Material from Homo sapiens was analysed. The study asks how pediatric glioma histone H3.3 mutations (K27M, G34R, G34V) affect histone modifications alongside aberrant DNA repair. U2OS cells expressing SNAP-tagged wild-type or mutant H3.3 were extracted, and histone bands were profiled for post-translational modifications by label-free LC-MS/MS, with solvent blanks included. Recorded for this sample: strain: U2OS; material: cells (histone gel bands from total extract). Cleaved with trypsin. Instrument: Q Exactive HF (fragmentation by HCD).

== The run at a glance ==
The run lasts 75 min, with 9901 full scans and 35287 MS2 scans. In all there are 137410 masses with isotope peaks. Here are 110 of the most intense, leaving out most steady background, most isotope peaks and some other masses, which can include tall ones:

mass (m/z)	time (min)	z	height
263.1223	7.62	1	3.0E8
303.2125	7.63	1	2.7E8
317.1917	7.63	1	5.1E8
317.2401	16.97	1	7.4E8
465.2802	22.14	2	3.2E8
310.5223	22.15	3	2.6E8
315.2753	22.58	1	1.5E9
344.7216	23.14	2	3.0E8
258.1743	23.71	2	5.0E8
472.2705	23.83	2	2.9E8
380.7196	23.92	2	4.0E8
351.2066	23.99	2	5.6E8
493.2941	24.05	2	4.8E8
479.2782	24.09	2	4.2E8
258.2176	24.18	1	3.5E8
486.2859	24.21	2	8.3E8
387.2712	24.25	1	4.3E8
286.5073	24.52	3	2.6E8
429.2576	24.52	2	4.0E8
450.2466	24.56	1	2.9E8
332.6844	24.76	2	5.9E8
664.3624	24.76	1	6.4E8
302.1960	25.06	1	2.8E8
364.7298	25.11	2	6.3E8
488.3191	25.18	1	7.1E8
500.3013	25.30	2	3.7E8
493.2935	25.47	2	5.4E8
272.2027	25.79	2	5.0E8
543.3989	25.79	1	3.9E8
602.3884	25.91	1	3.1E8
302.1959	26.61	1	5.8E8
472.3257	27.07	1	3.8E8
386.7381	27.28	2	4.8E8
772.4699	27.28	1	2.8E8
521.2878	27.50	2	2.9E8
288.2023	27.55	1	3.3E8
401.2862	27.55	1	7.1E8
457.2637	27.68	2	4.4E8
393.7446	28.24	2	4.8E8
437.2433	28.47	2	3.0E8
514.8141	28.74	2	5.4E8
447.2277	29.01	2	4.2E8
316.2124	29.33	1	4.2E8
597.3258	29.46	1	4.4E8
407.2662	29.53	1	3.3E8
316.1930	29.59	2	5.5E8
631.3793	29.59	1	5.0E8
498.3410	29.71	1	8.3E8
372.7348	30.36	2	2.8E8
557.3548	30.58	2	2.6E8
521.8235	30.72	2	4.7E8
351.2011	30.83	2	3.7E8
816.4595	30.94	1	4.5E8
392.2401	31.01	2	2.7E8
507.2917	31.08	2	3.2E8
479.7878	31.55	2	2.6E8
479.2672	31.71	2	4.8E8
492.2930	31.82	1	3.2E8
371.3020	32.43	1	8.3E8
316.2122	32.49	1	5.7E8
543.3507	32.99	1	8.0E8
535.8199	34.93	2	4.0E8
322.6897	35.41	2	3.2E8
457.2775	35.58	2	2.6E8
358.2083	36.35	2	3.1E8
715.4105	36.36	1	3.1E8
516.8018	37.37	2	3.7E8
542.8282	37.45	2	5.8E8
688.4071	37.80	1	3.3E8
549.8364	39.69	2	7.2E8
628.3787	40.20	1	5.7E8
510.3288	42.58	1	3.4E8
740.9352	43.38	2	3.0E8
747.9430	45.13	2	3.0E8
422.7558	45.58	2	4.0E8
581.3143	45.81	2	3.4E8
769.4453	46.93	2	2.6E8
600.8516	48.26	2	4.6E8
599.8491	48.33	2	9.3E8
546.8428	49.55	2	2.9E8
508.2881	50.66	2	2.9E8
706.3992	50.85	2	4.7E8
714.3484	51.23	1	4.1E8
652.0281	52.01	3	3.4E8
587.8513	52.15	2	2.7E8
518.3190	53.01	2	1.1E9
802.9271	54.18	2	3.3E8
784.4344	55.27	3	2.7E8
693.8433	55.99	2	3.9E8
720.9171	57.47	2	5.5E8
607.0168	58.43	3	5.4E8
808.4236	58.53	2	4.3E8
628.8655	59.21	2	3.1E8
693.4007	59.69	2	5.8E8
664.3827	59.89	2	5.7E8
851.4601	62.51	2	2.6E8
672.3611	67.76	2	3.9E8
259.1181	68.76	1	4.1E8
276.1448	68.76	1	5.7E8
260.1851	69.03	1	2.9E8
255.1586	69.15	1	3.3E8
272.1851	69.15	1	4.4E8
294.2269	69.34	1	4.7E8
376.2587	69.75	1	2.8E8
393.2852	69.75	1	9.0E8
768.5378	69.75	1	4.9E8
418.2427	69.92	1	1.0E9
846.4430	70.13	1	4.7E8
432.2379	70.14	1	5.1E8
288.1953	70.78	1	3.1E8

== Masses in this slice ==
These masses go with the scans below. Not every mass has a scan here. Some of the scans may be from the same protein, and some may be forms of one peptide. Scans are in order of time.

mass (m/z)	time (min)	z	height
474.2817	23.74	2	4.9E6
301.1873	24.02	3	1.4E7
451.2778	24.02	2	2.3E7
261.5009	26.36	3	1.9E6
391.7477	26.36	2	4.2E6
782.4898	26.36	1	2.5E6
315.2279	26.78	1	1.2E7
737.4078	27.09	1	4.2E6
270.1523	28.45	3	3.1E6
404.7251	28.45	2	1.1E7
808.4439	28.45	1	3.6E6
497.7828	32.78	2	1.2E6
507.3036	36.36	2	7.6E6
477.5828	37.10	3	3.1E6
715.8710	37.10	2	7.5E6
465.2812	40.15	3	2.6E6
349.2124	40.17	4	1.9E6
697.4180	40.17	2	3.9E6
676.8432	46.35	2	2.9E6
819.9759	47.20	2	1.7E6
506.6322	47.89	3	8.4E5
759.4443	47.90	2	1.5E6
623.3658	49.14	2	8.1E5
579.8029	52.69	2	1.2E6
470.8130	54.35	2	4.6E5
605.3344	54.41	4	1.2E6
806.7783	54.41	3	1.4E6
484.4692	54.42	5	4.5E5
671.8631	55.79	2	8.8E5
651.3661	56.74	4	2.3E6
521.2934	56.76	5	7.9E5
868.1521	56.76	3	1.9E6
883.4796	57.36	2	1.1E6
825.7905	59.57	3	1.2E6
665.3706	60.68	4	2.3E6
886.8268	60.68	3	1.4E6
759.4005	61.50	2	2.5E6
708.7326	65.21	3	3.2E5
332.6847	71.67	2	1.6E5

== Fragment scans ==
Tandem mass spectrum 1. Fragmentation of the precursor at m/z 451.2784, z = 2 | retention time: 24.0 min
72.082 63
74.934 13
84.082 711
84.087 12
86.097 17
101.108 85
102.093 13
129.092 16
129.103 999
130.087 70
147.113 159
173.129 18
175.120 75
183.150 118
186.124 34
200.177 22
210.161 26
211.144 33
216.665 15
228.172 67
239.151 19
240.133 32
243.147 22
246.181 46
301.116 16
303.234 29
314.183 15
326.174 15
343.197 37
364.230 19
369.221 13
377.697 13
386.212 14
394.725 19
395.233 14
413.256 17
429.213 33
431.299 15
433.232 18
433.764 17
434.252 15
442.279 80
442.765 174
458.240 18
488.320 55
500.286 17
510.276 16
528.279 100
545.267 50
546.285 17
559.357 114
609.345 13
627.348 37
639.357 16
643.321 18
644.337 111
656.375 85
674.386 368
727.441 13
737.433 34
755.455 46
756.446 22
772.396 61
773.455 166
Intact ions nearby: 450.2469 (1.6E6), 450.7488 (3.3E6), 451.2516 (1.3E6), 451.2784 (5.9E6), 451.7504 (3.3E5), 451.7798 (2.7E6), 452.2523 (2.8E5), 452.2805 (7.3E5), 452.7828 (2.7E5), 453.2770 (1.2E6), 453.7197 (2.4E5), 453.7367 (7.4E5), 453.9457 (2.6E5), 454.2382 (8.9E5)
Hits: {"KVDAGGKVK": 0.99}
Source protein: Large ribosomal subunit protein eL6 (RPL6, Q02878)
Peak assignments: 72.082: V immonium, 84.082: K-NH3 immonium, 101.108: a1+, 129.103: y1-H2O+, 130.087: y1-NH3+, 147.113: y1+, 186.124: int GK, 200.177: a2+, 210.161: b2-H2O+, 211.144: b2-NH3+, 228.172: b2+, 243.147: int GGK, 246.181: y2+, 301.116: int DAGG, 314.183: int AGGK, 326.174: b3-NH3+, 343.197: b3+, 369.221: b8-H2O++, 431.299: y4+, 442.765: prec-NH3++, 488.320: y5+, 500.286: a6+, 528.279: b6+, 559.357: y6+, 656.375: b7+, 674.386: y7+, 737.433: b8-H2O+, 773.455: y8+

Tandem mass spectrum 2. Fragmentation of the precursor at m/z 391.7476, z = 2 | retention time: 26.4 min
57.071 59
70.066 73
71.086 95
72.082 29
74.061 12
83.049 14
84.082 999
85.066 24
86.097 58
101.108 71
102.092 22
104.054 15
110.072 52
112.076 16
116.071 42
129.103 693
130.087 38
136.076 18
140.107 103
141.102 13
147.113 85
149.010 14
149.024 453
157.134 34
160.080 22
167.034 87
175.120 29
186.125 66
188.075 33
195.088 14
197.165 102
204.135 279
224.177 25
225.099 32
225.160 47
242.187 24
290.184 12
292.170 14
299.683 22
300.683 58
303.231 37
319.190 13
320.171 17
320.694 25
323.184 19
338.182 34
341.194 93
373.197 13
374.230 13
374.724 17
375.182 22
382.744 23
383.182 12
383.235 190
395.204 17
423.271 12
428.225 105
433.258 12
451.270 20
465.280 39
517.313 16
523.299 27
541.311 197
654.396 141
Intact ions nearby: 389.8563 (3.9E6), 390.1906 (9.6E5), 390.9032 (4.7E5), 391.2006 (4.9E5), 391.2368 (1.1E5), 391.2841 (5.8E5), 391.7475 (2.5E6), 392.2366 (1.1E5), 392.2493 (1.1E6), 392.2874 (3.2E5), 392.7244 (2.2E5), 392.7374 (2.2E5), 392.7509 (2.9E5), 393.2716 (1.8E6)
Hits: {"KLLSHGK": 0.99}
Source protein: Large ribosomal subunit protein eL6 (RPL6, Q02878)
Peak assignments: 84.082: K-NH3 immonium, 86.097: L/I immonium, 101.108: a1+, 110.072: H immonium, 129.103: y1-H2O+, 130.087: y1-NH3+, 147.113: y1+, 186.125: y2-H2O+, 204.135: y2+, 224.177: b2-H2O+, 225.160: b2-NH3+, 242.187: b2+, 290.184: b5++, 319.190: y6-NH3++, 320.171: int LSH-H2O, 323.184: y3-H2O+, 338.182: int LSH, 341.194: y3+, 382.744: prec-H2O++, 383.235: prec-NH3++, 395.204: int LSHG, 428.225: y4+, 451.270: int LLSH, 523.299: y5-H2O+, 541.311: y5+, 654.396: y6+

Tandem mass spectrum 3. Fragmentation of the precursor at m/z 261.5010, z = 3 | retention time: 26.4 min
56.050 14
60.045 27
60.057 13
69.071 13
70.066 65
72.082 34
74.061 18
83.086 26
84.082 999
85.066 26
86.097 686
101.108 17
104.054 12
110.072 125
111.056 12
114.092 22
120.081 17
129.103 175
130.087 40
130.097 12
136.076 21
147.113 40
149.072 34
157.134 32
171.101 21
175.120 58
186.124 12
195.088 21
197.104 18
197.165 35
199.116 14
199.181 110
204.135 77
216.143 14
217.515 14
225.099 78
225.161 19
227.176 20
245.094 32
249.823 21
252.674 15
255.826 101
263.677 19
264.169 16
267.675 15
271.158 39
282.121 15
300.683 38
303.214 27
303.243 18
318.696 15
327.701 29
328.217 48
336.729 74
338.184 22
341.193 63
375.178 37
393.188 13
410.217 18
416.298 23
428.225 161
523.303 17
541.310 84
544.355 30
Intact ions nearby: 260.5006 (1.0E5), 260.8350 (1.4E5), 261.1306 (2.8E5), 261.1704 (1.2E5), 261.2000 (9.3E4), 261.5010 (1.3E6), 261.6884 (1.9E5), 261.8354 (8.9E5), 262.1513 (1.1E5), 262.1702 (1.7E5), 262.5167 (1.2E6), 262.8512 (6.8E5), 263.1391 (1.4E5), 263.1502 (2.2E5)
Same neutral mass as scan 2, in a different charge state and at about the same time. Shared peaks include scan 2's y1+, y2+, y3+, y4+ and y5+.
Hits: {"KLLSHGK": 0.99}
Source protein: Large ribosomal subunit protein eL6 (RPL6, Q02878)
Peak assignments: 60.045: S immonium, 74.061: y1++, 84.082: K-NH3 immonium, 86.097: L/I immonium, 101.108: a1+, 110.072: H immonium, 129.103: y1-H2O+, 130.087: y1-NH3+, 147.113: y1+, 171.101: y3++, 186.124: y2-H2O+, 204.135: y2+, 225.161: b2-NH3+, 255.826: prec-NH3+++, 271.158: y5++, 282.121: int SHG, 318.696: b6++, 327.701: y6++, 338.184: int LSH, 341.193: y3+, 410.217: y4-H2O+, 428.225: y4+, 523.303: y5-H2O+, 541.310: y5+

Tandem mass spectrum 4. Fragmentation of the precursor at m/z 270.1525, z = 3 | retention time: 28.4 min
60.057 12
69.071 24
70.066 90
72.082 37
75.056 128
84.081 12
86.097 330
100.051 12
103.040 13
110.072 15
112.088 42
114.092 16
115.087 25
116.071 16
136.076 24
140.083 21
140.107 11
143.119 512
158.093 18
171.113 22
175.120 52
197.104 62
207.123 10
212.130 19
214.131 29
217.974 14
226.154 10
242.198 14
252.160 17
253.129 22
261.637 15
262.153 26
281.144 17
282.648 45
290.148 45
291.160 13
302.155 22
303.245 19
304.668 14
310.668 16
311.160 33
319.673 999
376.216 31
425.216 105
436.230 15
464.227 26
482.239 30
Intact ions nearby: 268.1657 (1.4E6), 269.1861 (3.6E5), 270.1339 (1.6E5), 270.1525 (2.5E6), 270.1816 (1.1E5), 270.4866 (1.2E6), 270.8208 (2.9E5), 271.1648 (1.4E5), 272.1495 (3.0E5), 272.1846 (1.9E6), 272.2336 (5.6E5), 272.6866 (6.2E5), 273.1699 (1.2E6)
Hits: {"GIGRYSR": 0.99}
Source protein: Large ribosomal subunit protein eL6 (RPL6, Q02878)
Peak assignments: 86.097: L/I immonium, 112.088: R-NH3 immonium, 136.076: Y immonium, 143.119: a2+, 158.093: y1-NH3+, 171.113: b2+, 175.120: y1+, 214.131: int GR, 262.153: y2+, 282.648: y4-NH3++, 291.160: y4++, 310.668: y5-H2O++, 311.160: y5-NH3++, 319.673: y5++, 376.216: y6++, 425.216: y3+, 464.227: int GRYS

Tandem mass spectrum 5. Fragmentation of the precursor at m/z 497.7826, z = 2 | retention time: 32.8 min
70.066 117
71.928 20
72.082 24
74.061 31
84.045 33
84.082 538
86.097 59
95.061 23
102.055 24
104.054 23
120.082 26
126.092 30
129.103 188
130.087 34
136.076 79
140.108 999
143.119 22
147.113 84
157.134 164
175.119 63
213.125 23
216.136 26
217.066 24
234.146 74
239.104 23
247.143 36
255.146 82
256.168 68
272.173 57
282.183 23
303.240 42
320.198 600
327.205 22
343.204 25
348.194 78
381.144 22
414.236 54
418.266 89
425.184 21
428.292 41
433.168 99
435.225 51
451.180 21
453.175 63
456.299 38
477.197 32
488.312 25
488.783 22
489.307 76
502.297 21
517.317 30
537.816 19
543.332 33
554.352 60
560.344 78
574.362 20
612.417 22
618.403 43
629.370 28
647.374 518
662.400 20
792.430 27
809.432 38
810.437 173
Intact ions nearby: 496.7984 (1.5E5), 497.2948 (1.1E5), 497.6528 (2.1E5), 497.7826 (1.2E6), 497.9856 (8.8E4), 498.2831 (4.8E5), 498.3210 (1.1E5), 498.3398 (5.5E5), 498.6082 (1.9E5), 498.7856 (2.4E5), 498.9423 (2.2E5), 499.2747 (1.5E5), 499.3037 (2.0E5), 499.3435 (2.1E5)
Hits: {"K(prop)YSAAK(prop)SK": 0.90}
Source protein: Large ribosomal subunit protein eL6 (RPL6, Q02878)
Peak assignments: 84.082: K-NH3 immonium, 129.103: y1-H2O+, 130.087: y1-NH3+, 136.076: Y immonium, 147.113: y1+, 157.134: a1+, 216.136: y2-H2O+, 234.146: y2+, 320.198: a2+, 327.205: int AAK(prop), 348.194: b2+, 414.236: int SAAK(prop), 418.266: y3+, 435.225: b3+, 488.783: prec-H2O++, 489.307: y4+, 560.344: y5+, 629.370: y6-H2O+, 647.374: y6+, 792.430: y7-H2O+, 810.437: y7+

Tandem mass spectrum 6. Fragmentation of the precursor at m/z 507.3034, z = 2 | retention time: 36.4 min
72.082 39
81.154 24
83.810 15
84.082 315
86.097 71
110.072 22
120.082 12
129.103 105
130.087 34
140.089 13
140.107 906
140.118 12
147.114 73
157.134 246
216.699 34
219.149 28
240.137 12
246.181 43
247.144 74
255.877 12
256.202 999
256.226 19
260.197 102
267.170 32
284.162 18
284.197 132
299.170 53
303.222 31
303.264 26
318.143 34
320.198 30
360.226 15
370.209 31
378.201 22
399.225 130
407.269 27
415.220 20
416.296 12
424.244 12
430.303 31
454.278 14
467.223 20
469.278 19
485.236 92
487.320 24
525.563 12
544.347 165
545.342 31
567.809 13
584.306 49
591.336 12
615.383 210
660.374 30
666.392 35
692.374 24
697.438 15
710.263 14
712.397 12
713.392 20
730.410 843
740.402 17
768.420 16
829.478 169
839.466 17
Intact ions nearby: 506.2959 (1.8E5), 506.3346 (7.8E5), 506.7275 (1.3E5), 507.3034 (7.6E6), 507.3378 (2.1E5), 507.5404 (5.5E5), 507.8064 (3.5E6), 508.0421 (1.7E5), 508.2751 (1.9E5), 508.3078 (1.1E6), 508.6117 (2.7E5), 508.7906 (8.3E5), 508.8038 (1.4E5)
Compared with scan 1, this peptide measures about 112.05 Da heavier. Recurring here: that scan's y1+ and y2+. Moved by the same mass: that scan's b7+ to 768.420.
Hits: {"K(prop)VDAGGK(prop)VK": 0.85, "(prop)-KVDAGGK(prop)VK": 0.05}
Same sequence; the site is what is uncertain.
Source protein: Large ribosomal subunit protein eL6 (RPL6, Q02878)
Peak assignments, assuming the first: 72.082: V immonium, 84.082: K-NH3 immonium, 129.103: y1-H2O+, 130.087: y1-NH3+, 147.114: y1+, 157.134: a1+, 246.181: y2+, 256.202: a2+, 267.170: b2-NH3+, 284.197: b2+, 299.170: int GGK(prop), 370.209: int AGGK(prop), 399.225: b3+, 430.303: y3+, 487.320: y4+, 544.347: y5+, 584.306: b6+, 615.383: y6+, 712.397: y7-H2O+, 730.410: y7+, 768.420: b7+, 829.478: y8+

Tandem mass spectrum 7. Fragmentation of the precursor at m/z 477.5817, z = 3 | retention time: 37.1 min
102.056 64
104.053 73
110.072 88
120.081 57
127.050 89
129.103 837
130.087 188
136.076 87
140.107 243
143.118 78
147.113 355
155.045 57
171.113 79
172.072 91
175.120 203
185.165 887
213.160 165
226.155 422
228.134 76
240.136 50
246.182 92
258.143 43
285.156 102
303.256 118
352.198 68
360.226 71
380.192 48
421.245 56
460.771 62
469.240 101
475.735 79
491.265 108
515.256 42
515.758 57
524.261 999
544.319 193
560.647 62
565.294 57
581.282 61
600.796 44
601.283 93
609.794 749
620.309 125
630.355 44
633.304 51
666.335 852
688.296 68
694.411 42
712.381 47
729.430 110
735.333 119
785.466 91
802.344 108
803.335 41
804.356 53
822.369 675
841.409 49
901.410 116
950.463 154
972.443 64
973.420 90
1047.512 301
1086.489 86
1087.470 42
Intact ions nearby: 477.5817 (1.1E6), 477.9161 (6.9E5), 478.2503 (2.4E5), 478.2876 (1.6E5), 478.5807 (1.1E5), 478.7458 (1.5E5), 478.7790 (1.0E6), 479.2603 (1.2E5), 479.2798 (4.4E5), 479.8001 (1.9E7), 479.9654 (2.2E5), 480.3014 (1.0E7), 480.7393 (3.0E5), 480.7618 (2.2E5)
Hits: {"VLGNPKSDEMNVK": 0.99}
Source protein: Myosin light polypeptide 6 (MYL6, P60660)
Peak assignments: 102.056: E immonium, 104.053: M immonium, 129.103: y1-H2O+, 130.087: y1-NH3+, 143.118: int LG-CO, 147.113: y1+, 171.113: int LG, 172.072: int GN, 185.165: a2+, 213.160: b2+, 226.155: int PK, 246.182: y2+, 285.156: int LGN, 360.226: y3+, 475.735: y8++, 491.265: y4+, 515.256: y9-H2O++, 524.261: y9++, 581.282: y10++, 601.283: y11-NH3++, 609.794: y11++, 620.309: y5+, 666.335: y12++, 688.296: int PKSDEM, 735.333: y6+, 804.356: y7-H2O+, 822.369: y7+, 950.463: y8+, 1047.512: y9+

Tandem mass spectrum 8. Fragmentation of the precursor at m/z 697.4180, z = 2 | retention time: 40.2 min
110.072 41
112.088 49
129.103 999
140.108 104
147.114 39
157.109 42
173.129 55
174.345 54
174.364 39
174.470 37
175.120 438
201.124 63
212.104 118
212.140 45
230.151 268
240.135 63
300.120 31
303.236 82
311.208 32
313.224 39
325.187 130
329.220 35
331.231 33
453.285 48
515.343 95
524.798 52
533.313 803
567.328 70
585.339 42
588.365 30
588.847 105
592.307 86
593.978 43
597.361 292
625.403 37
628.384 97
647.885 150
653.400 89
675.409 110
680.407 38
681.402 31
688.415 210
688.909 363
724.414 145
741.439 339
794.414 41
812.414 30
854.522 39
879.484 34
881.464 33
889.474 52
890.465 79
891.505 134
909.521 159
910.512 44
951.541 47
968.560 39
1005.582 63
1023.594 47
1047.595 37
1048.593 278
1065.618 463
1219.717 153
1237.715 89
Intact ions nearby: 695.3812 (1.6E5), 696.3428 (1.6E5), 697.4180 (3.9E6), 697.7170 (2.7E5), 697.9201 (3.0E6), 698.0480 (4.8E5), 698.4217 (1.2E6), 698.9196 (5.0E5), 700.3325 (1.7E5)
Hits: {"VTKPNIPEAIRR": 0.99}
Source protein: Erlin-2 (ERLIN2, O94905)
Peak assignments: 112.088: R-NH3 immonium, 157.109: y1-H2O+, 173.129: a2+, 175.120: y1+, 201.124: b2+, 212.104: int PN, 212.140: int TK-H2O, 230.151: int TK, 311.208: b3-H2O+, 325.187: int PNI, 329.220: b3+, 453.285: int KPNI, 515.343: y4+, 524.798: y9-NH3++, 533.313: y9++, 567.328: int PEAIR, 588.847: y10-NH3++, 597.361: y10++, 625.403: a6+, 647.885: y11++, 653.400: b6+, 688.415: prec-H2O++, 688.909: prec-NH3++, 724.414: y6-NH3+, 741.439: y6+, 854.522: y7+, 951.541: y8-NH3+, 968.560: y8+, 1048.593: y9-NH3+, 1065.618: y9+, 1219.717: b11+

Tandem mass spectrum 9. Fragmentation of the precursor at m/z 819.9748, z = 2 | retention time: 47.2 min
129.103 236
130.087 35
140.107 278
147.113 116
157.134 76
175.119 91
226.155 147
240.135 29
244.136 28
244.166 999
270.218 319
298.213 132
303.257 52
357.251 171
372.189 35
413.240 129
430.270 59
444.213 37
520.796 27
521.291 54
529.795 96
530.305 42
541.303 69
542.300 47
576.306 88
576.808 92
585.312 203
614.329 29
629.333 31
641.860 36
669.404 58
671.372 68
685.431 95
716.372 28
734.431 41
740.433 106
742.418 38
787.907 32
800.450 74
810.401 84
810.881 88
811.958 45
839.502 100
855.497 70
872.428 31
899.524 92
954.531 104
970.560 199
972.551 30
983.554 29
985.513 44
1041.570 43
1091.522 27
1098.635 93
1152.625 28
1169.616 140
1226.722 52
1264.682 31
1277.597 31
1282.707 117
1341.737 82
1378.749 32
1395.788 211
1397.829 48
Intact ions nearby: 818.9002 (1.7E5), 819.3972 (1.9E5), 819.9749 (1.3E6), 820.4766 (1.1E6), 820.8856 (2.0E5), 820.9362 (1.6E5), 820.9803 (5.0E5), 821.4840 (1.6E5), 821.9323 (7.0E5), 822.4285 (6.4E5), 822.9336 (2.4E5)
Hits: {"K(prop)IDQKAVDSQILPK": 0.80, "something unlisted": 0.20}
Source protein: Large ribosomal subunit protein eL6 (RPL6, Q02878), if the peptide is right
Peak assignments: 129.103: y1-H2O+, 130.087: y1-NH3+, 147.113: y1+, 157.134: a1+, 226.155: y2-H2O+, 244.166: y2+, 270.218: a2+, 298.213: b2+, 357.251: y3+, 372.189: int DQK, 413.240: b3+, 444.213: int DSQI, 521.291: b9++, 541.303: b4+, 576.306: b10-H2O++, 576.808: b10-NH3++, 585.312: b10++, 641.860: b11++, 669.404: b5+, 671.372: y12++, 685.431: y6+, 740.433: b6+, 800.450: y7+, 839.502: b7+, 899.524: y8+, 954.531: b8+, 970.560: y9+, 1041.570: b9+, 1169.616: b10+, 1226.722: y11+, 1264.682: b11-H2O+, 1282.707: b11+, 1341.737: y12+, 1378.749: b12-NH3+, 1395.788: b12+

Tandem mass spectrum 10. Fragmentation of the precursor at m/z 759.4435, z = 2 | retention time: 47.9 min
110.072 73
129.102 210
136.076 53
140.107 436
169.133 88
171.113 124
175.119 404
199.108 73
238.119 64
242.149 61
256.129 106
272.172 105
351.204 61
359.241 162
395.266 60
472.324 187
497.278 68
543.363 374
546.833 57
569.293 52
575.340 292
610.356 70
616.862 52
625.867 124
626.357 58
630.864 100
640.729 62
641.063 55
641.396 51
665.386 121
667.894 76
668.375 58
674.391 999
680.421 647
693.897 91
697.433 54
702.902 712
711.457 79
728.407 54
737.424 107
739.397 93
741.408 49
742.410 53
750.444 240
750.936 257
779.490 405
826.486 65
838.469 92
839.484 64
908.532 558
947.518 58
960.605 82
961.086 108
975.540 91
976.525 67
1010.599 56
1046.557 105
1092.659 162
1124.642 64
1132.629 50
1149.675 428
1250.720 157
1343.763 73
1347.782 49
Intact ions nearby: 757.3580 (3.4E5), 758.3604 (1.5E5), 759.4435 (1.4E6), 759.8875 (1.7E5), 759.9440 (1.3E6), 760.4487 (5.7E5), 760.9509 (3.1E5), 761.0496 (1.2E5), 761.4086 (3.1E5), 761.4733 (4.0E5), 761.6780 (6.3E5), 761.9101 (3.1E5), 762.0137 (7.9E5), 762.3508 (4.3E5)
Hits: {"LGPTGK(prop)EVHALK(prop)R": 0.90}
Source protein: Ankyrin repeat domain-containing protein 54 (ANKRD54, Q6NXT1)
Peak assignments: 110.072: H immonium, 171.113: b2+, 175.119: y1+, 199.108: int PT, 238.119: int GPT-H2O, 242.149: int GK(prop), 256.129: int GPT, 351.204: b4-H2O+, 359.241: y2+, 472.324: y3+, 543.363: y4+, 546.833: y8++, 569.293: int PTGK(prop)E, 575.340: y9++, 610.356: b6+, 616.862: y10-H2O++, 625.867: y10++, 665.386: y11-H2O++, 674.391: y11++, 680.421: y5+, 693.897: y12-H2O++, 702.902: y12++, 739.397: b7+, 750.444: prec-H2O++, 750.936: prec-NH3++, 779.490: y6+, 838.469: b8+, 908.532: y7+, 1046.557: b10+, 1092.659: y8+, 1149.675: y9+, 1250.720: y10+, 1343.763: b12+, 1347.782: y11+

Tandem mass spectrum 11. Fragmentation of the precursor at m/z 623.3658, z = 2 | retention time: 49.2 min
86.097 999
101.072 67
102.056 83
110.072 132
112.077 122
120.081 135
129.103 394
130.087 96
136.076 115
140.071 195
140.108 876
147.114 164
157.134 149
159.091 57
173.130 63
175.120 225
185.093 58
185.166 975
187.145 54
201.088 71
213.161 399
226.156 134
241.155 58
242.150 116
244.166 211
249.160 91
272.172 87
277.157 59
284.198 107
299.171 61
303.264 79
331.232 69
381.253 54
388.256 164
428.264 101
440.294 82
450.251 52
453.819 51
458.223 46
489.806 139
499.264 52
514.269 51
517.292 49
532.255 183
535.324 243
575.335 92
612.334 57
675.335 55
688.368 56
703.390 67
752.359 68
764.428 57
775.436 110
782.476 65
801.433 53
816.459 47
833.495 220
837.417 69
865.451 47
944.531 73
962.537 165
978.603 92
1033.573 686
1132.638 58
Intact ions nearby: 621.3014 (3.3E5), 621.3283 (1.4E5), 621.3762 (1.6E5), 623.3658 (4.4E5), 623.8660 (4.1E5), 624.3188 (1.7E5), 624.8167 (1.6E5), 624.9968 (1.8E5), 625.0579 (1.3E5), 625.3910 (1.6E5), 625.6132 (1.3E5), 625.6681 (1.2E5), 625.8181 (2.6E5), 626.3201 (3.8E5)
Hits: {"LVAENK(prop)FGK(prop)K": 0.90}
Source protein: Hydroxyacyl-coenzyme A dehydrogenase, mitochondrial (HADH, Q16836)
Peak assignments: 86.097: L/I immonium, 102.056: E immonium, 120.081: F immonium, 129.103: y1-H2O+, 130.087: y1-NH3+, 147.114: y1+, 185.166: a2+, 201.088: int AE, 213.161: b2+, 242.150: int GK(prop), 284.198: b3+, 299.171: int NK(prop), 331.232: y2+, 388.256: y3+, 517.292: y8++, 535.324: y4+, 816.459: y6-NH3+, 833.495: y6+, 944.531: y7-H2O+, 962.537: y7+, 1033.573: y8+, 1132.638: y9+

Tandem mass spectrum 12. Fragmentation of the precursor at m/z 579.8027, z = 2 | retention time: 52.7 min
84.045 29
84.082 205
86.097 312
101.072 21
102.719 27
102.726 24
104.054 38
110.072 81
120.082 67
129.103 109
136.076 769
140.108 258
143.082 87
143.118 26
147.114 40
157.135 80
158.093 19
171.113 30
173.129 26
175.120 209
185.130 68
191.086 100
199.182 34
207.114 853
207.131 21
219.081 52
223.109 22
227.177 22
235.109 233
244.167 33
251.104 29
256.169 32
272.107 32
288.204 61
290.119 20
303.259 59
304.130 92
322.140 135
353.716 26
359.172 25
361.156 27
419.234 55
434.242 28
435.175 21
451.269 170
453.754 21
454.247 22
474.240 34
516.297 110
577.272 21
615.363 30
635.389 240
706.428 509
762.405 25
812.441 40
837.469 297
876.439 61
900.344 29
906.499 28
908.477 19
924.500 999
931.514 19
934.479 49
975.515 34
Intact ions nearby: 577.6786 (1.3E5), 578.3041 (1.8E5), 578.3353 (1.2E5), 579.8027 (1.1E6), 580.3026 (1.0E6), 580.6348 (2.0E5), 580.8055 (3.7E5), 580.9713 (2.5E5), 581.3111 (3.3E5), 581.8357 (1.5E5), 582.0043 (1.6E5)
Hits: {"AYSMAK(prop)YLR": 0.90}
Source protein: Profilin-2 (PFN2, P35080)
Peak assignments: 86.097: L/I immonium, 104.054: M immonium, 136.076: Y immonium, 158.093: y1-NH3+, 175.120: y1+, 191.086: int SM-CO, 207.114: a2+, 219.081: int SM, 223.109: int YS-CO, 235.109: b2+, 251.104: int YS, 256.169: int AK(prop), 272.107: int SMA-H2O, 288.204: y2+, 290.119: int SMA, 304.130: b3-H2O+, 322.140: b3+, 353.716: y5++, 419.234: y6++, 434.242: y3-NH3+, 435.175: b4-H2O+, 451.269: y3+, 453.754: y7-H2O++, 474.240: int SMAK(prop), 635.389: y4+, 706.428: y5+, 837.469: y6+, 906.499: y7-H2O+, 924.500: y7+

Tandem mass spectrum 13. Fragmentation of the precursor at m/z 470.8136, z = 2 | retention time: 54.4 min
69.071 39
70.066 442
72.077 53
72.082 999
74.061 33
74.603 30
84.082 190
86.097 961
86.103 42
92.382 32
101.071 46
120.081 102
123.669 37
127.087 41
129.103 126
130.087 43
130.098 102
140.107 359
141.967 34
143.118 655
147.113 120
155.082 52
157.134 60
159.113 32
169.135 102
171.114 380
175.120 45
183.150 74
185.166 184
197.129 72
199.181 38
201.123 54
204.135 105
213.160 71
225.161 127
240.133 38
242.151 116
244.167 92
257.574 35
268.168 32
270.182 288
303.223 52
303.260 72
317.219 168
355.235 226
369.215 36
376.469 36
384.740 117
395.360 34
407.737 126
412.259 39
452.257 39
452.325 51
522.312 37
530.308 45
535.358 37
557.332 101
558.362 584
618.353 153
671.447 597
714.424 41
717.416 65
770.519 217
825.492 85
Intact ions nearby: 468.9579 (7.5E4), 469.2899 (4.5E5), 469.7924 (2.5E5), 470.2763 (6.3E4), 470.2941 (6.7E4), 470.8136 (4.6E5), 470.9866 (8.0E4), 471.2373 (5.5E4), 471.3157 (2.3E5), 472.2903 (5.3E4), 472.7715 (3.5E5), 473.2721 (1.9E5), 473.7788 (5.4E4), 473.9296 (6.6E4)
Hits: {"GLVLGK(prop)LGK": 0.90}
Source protein: Puromycin-sensitive aminopeptidase (NPEPPS, P55786)
Peak assignments: 72.082: V immonium, 84.082: K-NH3 immonium, 86.097: L/I immonium, 129.103: y1-H2O+, 130.087: y1-NH3+, 143.118: a2+, 147.113: y1+, 171.114: b2+, 185.166: int LV-CO, 204.135: y2+, 213.160: int LV, 242.151: int GK(prop), 270.182: b3+, 317.219: y3+, 355.235: int LGK(prop), 412.259: int GK(prop)LG, 558.362: y5+, 671.447: y6+, 770.519: y7+

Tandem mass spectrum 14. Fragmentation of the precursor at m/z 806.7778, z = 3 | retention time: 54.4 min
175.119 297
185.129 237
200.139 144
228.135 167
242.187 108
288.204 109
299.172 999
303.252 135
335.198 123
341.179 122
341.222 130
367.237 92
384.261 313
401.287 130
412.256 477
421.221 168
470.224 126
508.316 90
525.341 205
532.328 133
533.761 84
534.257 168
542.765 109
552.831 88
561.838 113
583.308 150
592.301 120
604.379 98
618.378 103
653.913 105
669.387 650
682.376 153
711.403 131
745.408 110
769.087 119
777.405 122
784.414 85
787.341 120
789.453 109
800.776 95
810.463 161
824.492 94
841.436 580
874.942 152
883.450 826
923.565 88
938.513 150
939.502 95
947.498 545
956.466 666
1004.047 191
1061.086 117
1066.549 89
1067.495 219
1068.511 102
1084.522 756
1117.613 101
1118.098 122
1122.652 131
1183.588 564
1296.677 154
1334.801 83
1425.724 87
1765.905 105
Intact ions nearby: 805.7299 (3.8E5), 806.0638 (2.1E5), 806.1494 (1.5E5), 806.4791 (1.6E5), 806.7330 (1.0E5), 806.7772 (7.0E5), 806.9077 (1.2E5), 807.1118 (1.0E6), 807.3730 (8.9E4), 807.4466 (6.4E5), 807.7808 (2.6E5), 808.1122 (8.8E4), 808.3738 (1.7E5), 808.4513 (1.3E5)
Hits: {"IANLLKPDKEIVQDGDHMIIR": 0.99}
Source protein: Retinol-binding protein 1 (RBP1, P09455)
Peak assignments: 175.119: y1+, 185.129: b2+, 200.139: int NL-CO, 228.135: int NL, 242.187: int LK, 288.204: y2+, 299.172: b3+, 335.198: y5++, 367.237: b7-NH3++, 384.261: y3-NH3+, 401.287: y3+, 412.256: b4+, 421.221: y7++, 470.224: y8-NH3++, 508.316: b5-NH3+, 525.341: b5+, 532.328: y4+, 533.761: y9-H2O++, 534.257: y9-NH3++, 542.765: y9++, 552.831: b10-H2O++, 583.308: int PDKEI, 592.301: y10++, 618.378: b11++, 669.387: y5+, 682.376: int PDKEIV, 745.408: y19+++, 769.087: y20+++, 777.405: y13++, 784.414: y6+, 789.453: b14++, 800.776: prec-H2O+++, 841.436: y7+, 874.942: y15-NH3++, 883.450: y15++, 947.498: y16++, 956.466: y8+, 1004.047: y17++, 1067.495: y9-NH3+, 1084.522: y9+, 1117.613: y19++, 1122.652: b10+, 1183.588: y10+, 1296.677: y11+, 1334.801: b12+, 1425.724: y12+, 1765.905: y15+

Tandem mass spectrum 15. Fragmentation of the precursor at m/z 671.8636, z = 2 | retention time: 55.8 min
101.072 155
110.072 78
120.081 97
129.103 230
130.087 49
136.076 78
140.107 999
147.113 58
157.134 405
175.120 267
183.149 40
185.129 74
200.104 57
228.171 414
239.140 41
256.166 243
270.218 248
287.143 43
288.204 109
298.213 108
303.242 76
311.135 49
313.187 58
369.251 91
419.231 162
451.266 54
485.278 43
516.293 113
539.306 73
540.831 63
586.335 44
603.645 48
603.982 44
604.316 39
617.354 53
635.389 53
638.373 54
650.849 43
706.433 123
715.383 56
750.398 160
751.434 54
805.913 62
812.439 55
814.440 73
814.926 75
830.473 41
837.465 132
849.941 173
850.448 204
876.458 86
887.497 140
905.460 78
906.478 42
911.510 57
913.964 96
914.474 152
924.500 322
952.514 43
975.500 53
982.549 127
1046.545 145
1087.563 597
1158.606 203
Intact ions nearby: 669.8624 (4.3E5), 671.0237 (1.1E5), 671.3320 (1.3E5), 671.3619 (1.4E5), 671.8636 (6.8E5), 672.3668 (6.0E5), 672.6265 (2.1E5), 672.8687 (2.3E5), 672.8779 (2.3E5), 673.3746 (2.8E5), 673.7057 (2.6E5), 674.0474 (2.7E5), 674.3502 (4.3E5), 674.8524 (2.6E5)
Compared with scan 12, the neutral mass is about 184.12 Da heavier. Recurring here: that scan's y1+, y2+, y3+, y4+, y5+, y6+ and y7+. Shifted by that mass: scan 12's b2+ to 419.231 (b3+ here).
Hits: {"K(prop)AYSMAK(prop)YLR": 0.55, "(prop)-KAYSMAK(prop)YLR": 0.35}
Same sequence; the site is what is uncertain.
Source protein: Profilin-2 (PFN2, P35080)
Peak assignments, assuming the first: 136.076: Y immonium, 157.134: a1+, 175.120: y1+, 228.171: a2+, 239.140: b2-NH3+, 256.166: b2+, 288.204: y2+, 419.231: b3+, 451.266: y3+, 635.389: y4+, 706.433: y5+, 837.465: y6+, 924.500: y7+, 1087.563: y8+, 1158.606: y9+

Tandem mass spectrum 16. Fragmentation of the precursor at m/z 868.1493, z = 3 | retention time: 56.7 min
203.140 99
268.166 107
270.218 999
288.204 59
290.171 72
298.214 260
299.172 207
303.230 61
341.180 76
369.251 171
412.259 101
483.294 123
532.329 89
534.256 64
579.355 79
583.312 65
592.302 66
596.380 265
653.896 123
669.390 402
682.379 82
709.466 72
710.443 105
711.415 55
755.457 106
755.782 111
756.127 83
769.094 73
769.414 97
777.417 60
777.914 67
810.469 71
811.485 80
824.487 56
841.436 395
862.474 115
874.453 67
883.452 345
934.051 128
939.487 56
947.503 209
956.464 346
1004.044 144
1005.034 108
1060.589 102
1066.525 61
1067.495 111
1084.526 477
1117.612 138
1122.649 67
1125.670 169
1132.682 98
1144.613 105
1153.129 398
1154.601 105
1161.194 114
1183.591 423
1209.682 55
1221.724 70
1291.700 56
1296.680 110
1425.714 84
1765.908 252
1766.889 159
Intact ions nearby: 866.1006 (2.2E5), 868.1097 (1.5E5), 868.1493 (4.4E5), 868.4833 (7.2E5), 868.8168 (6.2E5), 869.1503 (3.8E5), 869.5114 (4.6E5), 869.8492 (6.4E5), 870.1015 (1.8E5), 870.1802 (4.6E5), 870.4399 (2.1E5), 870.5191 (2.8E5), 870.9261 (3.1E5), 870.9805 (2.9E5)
Compared with scan 14, this peptide measures about 184.11 Da heavier. Shared peaks include scan 14's y11+, y12+, y13++, y15+, y15++, y16++, y17++ and y19++. Shifted by that mass, divided by the ion's charge: that scan's b2+ to 369.251 (b3+ here), b3+ to 483.294 (b4+ here), b4+ to 596.380 (b5+ here), b5+ to 709.466 (b6+ here), b11++ to 710.443 (b12++ here).
Hits: {"K(prop)IANLLKPDKEIVQDGDHMIIR": 0.90}
Source protein: Retinol-binding protein 1 (RBP1, P09455)
Peak assignments: 270.218: a2+, 288.204: y2+, 298.214: b2+, 299.172: int IAN, 369.251: b3+, 412.259: int IANL, 483.294: b4+, 532.329: y4+, 534.256: y9-NH3++, 579.355: b5-NH3+, 583.312: int PDKEI, 592.302: y10++, 596.380: b5+, 653.896: b11++, 669.390: y5+, 682.379: int PDKEIV, 709.466: b6+, 710.443: b12++, 777.417: y13++, 777.914: y13++ 13C, 841.436: y7+, 862.474: prec-NH3+++, 874.453: y15-H2O++, 883.452: y15++, 947.503: y16++, 956.464: y8+, 1004.044: y17++, 1060.589: y18++, 1066.525: y9-H2O+, 1067.495: y9-NH3+, 1084.526: y9+, 1117.612: y19++, 1144.613: y20-NH3++, 1153.129: y20++, 1183.591: y10+, 1209.682: y21++, 1296.680: y11+, 1425.714: y12+, 1765.908: y15+

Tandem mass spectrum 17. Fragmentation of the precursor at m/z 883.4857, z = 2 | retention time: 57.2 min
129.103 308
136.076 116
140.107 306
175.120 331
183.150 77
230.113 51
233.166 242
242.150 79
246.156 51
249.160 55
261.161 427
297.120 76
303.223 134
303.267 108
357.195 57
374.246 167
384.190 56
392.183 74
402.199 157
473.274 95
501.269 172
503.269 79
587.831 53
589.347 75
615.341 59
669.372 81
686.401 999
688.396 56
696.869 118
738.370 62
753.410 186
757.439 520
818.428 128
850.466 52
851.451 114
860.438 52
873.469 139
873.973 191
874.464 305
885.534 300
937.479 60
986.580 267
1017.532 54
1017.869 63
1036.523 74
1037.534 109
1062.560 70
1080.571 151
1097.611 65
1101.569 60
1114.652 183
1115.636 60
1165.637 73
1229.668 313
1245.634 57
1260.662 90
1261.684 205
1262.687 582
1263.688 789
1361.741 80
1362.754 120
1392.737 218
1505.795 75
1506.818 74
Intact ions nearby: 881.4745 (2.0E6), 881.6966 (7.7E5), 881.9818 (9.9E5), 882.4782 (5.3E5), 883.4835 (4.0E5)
Hits: {"FLLYDQTKAPPFVAR": 0.99}
Source protein: Polymerase delta-interacting protein 2 (POLDIP2, Q9Y2S7)
Peak assignments: 136.076: Y immonium, 175.120: y1+, 230.113: int QT, 233.166: a2+, 246.156: y2+, 261.161: b2+, 374.246: b3+, 392.183: int LYD, 589.347: y5+, 615.341: y11++, 669.372: y6-NH3+, 686.401: y6+, 696.869: y12++, 753.410: y13++, 757.439: y7+, 885.534: y8+, 986.580: y9+, 1062.560: b9-H2O+, 1080.571: b9+, 1097.611: y10-NH3+, 1114.652: y10+, 1229.668: y11+, 1392.737: y12+

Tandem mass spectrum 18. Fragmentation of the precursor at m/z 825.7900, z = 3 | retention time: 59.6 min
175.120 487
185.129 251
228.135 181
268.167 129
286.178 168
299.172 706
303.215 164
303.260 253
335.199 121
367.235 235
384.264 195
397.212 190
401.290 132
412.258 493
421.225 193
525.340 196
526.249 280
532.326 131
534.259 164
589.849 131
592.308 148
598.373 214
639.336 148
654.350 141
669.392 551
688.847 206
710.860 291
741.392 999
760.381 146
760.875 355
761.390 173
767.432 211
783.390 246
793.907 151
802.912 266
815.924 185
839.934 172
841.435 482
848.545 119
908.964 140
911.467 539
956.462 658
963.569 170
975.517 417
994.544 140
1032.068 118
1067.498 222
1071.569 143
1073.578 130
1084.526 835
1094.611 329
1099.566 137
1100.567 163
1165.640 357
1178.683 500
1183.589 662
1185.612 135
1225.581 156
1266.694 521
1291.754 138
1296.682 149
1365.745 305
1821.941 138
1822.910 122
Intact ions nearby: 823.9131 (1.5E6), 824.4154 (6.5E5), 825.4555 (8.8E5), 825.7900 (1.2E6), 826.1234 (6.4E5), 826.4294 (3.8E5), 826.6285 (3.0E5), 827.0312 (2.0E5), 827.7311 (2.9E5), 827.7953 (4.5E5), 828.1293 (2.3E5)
Hits: {"IANLLKPDK(prop)EIVQDGDHMIIR at M+1": 0.90}
Source protein: Retinol-binding protein 1 (RBP1, P09455)
Peak assignments: 175.120: y1+, 185.129: b2+, 228.135: int NL, 299.172: b3+, 335.199: y5++, 367.235: b7-NH3++, 384.264: y3-NH3+, 397.212: int PDK(prop), 401.290: y3+, 412.258: b4+, 421.225: y7++, 525.340: b5+, 532.326: y4+, 534.259: y9-NH3++, 589.849: b10++, 592.308: y10++, 639.336: int PDK(prop)EI, 669.392: y5+, 841.435: y7+, 911.467: y15++, 956.462: y8+, 975.517: y16++, 1032.068: y17++, 1067.498: y9-NH3+, 1084.526: y9+, 1178.683: b10+, 1183.589: y10+, 1291.754: b11+, 1296.682: y11+, 1821.941: y15+

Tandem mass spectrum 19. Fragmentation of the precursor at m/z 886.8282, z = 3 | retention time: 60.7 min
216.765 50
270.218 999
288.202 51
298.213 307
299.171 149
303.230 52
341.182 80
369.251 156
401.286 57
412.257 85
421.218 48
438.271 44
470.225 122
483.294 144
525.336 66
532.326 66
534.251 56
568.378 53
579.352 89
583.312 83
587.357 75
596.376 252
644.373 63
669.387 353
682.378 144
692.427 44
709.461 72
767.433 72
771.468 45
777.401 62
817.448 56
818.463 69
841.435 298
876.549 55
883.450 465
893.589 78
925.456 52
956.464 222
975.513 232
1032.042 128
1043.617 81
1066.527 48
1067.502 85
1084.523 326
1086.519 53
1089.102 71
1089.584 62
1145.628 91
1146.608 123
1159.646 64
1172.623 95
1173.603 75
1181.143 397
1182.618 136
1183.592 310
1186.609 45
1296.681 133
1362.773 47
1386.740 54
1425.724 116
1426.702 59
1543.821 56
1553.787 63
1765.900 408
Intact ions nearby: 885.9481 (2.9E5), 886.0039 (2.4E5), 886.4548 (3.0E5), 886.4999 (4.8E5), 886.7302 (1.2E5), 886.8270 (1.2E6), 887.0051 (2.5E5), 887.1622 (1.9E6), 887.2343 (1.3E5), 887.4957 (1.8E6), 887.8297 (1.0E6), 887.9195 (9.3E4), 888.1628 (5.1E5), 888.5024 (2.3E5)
Relative to scan 16, the neutral mass is about 56.04 Da heavier. The peaks in common include scan 16's y8+, y9+, y10+, y11+, y12+, y13++, y15+ and y15++. Shifted by that mass, divided by the ion's charge: scan 16's y16++ to 975.513, y17++ to 1032.042, y19++ to 1145.628, y20++ to 1181.143.
Hits: {"K(prop)IANLLK(prop)PDKEIVQDGDHMIIR": 0.90}
Source protein: Retinol-binding protein 1 (RBP1, P09455)
Peak assignments: 270.218: a2+, 288.202: y2+, 298.213: b2+, 299.171: int IAN, 341.182: int PDK, 369.251: b3+, 401.286: y3+, 412.257: int IANL, 421.218: y7++, 470.225: y8-NH3++, 483.294: b4+, 525.336: int NLLK(prop), 532.326: y4+, 534.251: y9-NH3++, 568.378: a5+, 579.352: b5-NH3+, 583.312: int PDKEI, 596.376: b5+, 669.387: y5+, 682.378: int PDKEIV, 692.427: b6-NH3+, 709.461: b6+, 777.401: y13++, 841.435: y7+, 876.549: b7-NH3+, 883.450: y15++, 893.589: b7+, 956.464: y8+, 975.513: y16++, 1032.042: y17++, 1066.527: y9-H2O+, 1067.502: y9-NH3+, 1084.523: y9+, 1145.628: y19++, 1172.623: y20-NH3++, 1181.143: y20++, 1183.592: y10+, 1296.681: y11+, 1362.773: b11+, 1425.724: y12+, 1553.787: y13+, 1765.900: y15+

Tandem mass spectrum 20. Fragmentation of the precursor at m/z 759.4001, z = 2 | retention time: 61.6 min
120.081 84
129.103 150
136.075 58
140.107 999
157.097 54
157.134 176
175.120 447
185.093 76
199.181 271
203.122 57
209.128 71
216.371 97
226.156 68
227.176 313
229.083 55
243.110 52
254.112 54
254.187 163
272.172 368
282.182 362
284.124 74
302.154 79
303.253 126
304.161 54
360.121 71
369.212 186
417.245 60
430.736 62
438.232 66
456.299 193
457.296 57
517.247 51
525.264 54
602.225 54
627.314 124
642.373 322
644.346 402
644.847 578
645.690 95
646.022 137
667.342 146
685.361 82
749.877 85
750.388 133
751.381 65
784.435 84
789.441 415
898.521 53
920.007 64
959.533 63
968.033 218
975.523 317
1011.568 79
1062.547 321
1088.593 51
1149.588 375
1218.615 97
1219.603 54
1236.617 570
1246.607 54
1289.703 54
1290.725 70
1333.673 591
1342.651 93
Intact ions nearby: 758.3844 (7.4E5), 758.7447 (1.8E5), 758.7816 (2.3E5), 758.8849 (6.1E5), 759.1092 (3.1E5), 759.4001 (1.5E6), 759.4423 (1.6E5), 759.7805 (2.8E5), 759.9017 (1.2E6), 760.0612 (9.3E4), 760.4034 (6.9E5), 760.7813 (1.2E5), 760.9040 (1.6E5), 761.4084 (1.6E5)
Hits: {"K(prop)PSSSWFWK(prop)PR": 0.90}
Source protein: Gasdermin-D (GSDMD, P57764)
Peak assignments: 120.081: F immonium, 157.097: int PS-CO, 157.134: a1+, 175.120: y1+, 185.093: int PS, 254.187: a2+, 272.172: y2+, 282.182: b2+, 369.212: b3+, 438.232: b4-H2O+, 456.299: y3+, 525.264: b5-H2O+, 642.373: y4+, 667.342: y10++, 750.388: prec-H2O++, 789.441: y5+, 975.523: y6+, 1062.547: y7+, 1149.588: y8+, 1218.615: y9-H2O+, 1219.603: y9-NH3+, 1236.617: y9+, 1333.673: y10+

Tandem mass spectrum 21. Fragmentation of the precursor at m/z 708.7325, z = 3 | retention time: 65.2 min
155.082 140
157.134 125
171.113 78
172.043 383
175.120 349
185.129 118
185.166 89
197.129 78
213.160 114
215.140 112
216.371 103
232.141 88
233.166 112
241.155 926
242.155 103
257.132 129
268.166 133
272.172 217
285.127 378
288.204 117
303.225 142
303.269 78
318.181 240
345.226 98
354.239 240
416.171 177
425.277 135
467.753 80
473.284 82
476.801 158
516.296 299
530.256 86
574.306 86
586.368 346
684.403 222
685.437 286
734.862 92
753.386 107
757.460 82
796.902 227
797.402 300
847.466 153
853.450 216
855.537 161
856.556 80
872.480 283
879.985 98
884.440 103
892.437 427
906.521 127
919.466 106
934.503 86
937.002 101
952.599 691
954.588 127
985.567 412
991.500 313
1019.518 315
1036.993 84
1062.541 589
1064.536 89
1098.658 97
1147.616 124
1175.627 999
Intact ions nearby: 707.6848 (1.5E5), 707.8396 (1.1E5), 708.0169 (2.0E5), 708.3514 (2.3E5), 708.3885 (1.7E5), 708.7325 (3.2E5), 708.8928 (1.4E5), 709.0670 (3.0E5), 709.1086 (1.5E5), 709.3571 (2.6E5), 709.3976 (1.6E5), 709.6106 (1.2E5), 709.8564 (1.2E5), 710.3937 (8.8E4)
Hits: {"LALQQDLTSMAPGLVIQAVR": 0.90}
Source protein: Erlin-2 (ERLIN2, O94905)
Peak assignments: 157.134: a2+, 175.120: y1+, 185.129: b2+, 345.226: y3+, 473.284: y4+, 476.801: y9++, 586.368: y5+, 685.437: y6+, 855.537: y8+, 952.599: y9+

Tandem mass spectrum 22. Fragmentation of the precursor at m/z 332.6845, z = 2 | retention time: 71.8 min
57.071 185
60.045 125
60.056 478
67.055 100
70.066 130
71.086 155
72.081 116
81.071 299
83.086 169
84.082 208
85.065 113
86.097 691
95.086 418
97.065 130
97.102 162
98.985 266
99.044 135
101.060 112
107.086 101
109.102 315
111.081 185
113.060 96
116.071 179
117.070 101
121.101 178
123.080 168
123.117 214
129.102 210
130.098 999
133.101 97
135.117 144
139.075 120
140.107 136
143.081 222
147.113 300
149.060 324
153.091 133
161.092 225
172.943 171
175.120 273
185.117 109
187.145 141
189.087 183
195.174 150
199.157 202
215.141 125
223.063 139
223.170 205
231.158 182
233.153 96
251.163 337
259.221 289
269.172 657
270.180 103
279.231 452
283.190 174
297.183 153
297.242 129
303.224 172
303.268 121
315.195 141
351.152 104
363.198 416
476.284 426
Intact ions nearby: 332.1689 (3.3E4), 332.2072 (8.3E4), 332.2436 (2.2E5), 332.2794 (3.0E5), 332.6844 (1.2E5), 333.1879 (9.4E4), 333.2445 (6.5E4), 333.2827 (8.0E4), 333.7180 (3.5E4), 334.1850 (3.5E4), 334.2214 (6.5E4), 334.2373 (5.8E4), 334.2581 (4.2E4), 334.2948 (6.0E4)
Hits: unidentified

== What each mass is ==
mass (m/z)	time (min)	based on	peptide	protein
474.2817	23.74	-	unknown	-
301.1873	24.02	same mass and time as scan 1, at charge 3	KVDAGGKVK	RPL6
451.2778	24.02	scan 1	KVDAGGKVK	RPL6
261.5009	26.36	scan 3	KLLSHGK	RPL6
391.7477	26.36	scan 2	KLLSHGK	RPL6
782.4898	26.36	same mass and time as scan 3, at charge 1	KLLSHGK	RPL6
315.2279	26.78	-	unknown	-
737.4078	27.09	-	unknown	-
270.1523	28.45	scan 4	GIGRYSR	RPL6
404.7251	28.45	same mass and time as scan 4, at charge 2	GIGRYSR	RPL6
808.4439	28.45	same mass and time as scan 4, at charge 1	GIGRYSR	RPL6
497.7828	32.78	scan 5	K(prop)YSAAK(prop)SK	RPL6
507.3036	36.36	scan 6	K(prop)VDAGGK(prop)VK (site uncertain)	RPL6
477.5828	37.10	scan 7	VLGNPKSDEMNVK	MYL6
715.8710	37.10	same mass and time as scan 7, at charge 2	VLGNPKSDEMNVK	MYL6
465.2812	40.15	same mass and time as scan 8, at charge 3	VTKPNIPEAIRR	ERLIN2
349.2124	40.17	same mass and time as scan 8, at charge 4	VTKPNIPEAIRR	ERLIN2
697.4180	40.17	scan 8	VTKPNIPEAIRR	ERLIN2
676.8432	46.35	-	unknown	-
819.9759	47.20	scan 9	K(prop)IDQKAVDSQILPK (uncertain)	RPL6, if the peptide is right
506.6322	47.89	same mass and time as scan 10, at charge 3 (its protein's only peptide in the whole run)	LGPTGK(prop)EVHALK(prop)R	ANKRD54 (rests on one peptide)
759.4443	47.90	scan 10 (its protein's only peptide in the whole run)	LGPTGK(prop)EVHALK(prop)R	ANKRD54 (rests on one peptide)
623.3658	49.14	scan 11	LVAENK(prop)FGK(prop)K	HADH
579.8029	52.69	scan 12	AYSMAK(prop)YLR	PFN2
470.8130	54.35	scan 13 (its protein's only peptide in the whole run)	GLVLGK(prop)LGK	NPEPPS (rests on one peptide)
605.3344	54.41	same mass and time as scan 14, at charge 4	IANLLKPDKEIVQDGDHMIIR	RBP1
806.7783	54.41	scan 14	IANLLKPDKEIVQDGDHMIIR	RBP1
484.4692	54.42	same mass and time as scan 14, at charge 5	IANLLKPDKEIVQDGDHMIIR	RBP1
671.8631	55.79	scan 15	K(prop)AYSMAK(prop)YLR (site uncertain)	PFN2
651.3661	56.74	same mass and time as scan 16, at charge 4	K(prop)IANLLKPDKEIVQDGDHMIIR	RBP1
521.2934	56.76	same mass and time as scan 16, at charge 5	K(prop)IANLLKPDKEIVQDGDHMIIR	RBP1
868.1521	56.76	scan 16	K(prop)IANLLKPDKEIVQDGDHMIIR	RBP1
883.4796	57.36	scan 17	FLLYDQTKAPPFVAR	POLDIP2
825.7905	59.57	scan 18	IANLLKPDK(prop)EIVQDGDHMIIR at M+1	RBP1
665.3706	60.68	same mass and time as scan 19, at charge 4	K(prop)IANLLK(prop)PDKEIVQDGDHMIIR	RBP1
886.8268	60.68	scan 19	K(prop)IANLLK(prop)PDKEIVQDGDHMIIR	RBP1
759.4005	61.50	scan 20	K(prop)PSSSWFWK(prop)PR	GSDMD
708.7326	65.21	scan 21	LALQQDLTSMAPGLVIQAVR	ERLIN2
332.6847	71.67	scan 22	unknown	-

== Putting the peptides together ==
- Scans 1, 2, 3, 4, 5 and 6: 4 peptides of Large ribosomal subunit protein eL6 (RPL6, Q02878). These scans cover residues 20-28, 53-59, 72-79 and 124-130 of its 288 residues. Scan 9 may belong here too.
- Scans 8 and 21: 2 peptides of Erlin-2 (ERLIN2, O94905). These scans cover residues 150-181 of its 339 residues.
- Scans 12 and 15: 2 peptides of Profilin-2 (PFN2, P35080). These scans cover residues 127-136 of its 140 residues.
- Scans 14, 16, 18 and 19: 2 peptides of Retinol-binding protein 1 (RBP1, P09455). These scans cover residues 32-53 of its 135 residues.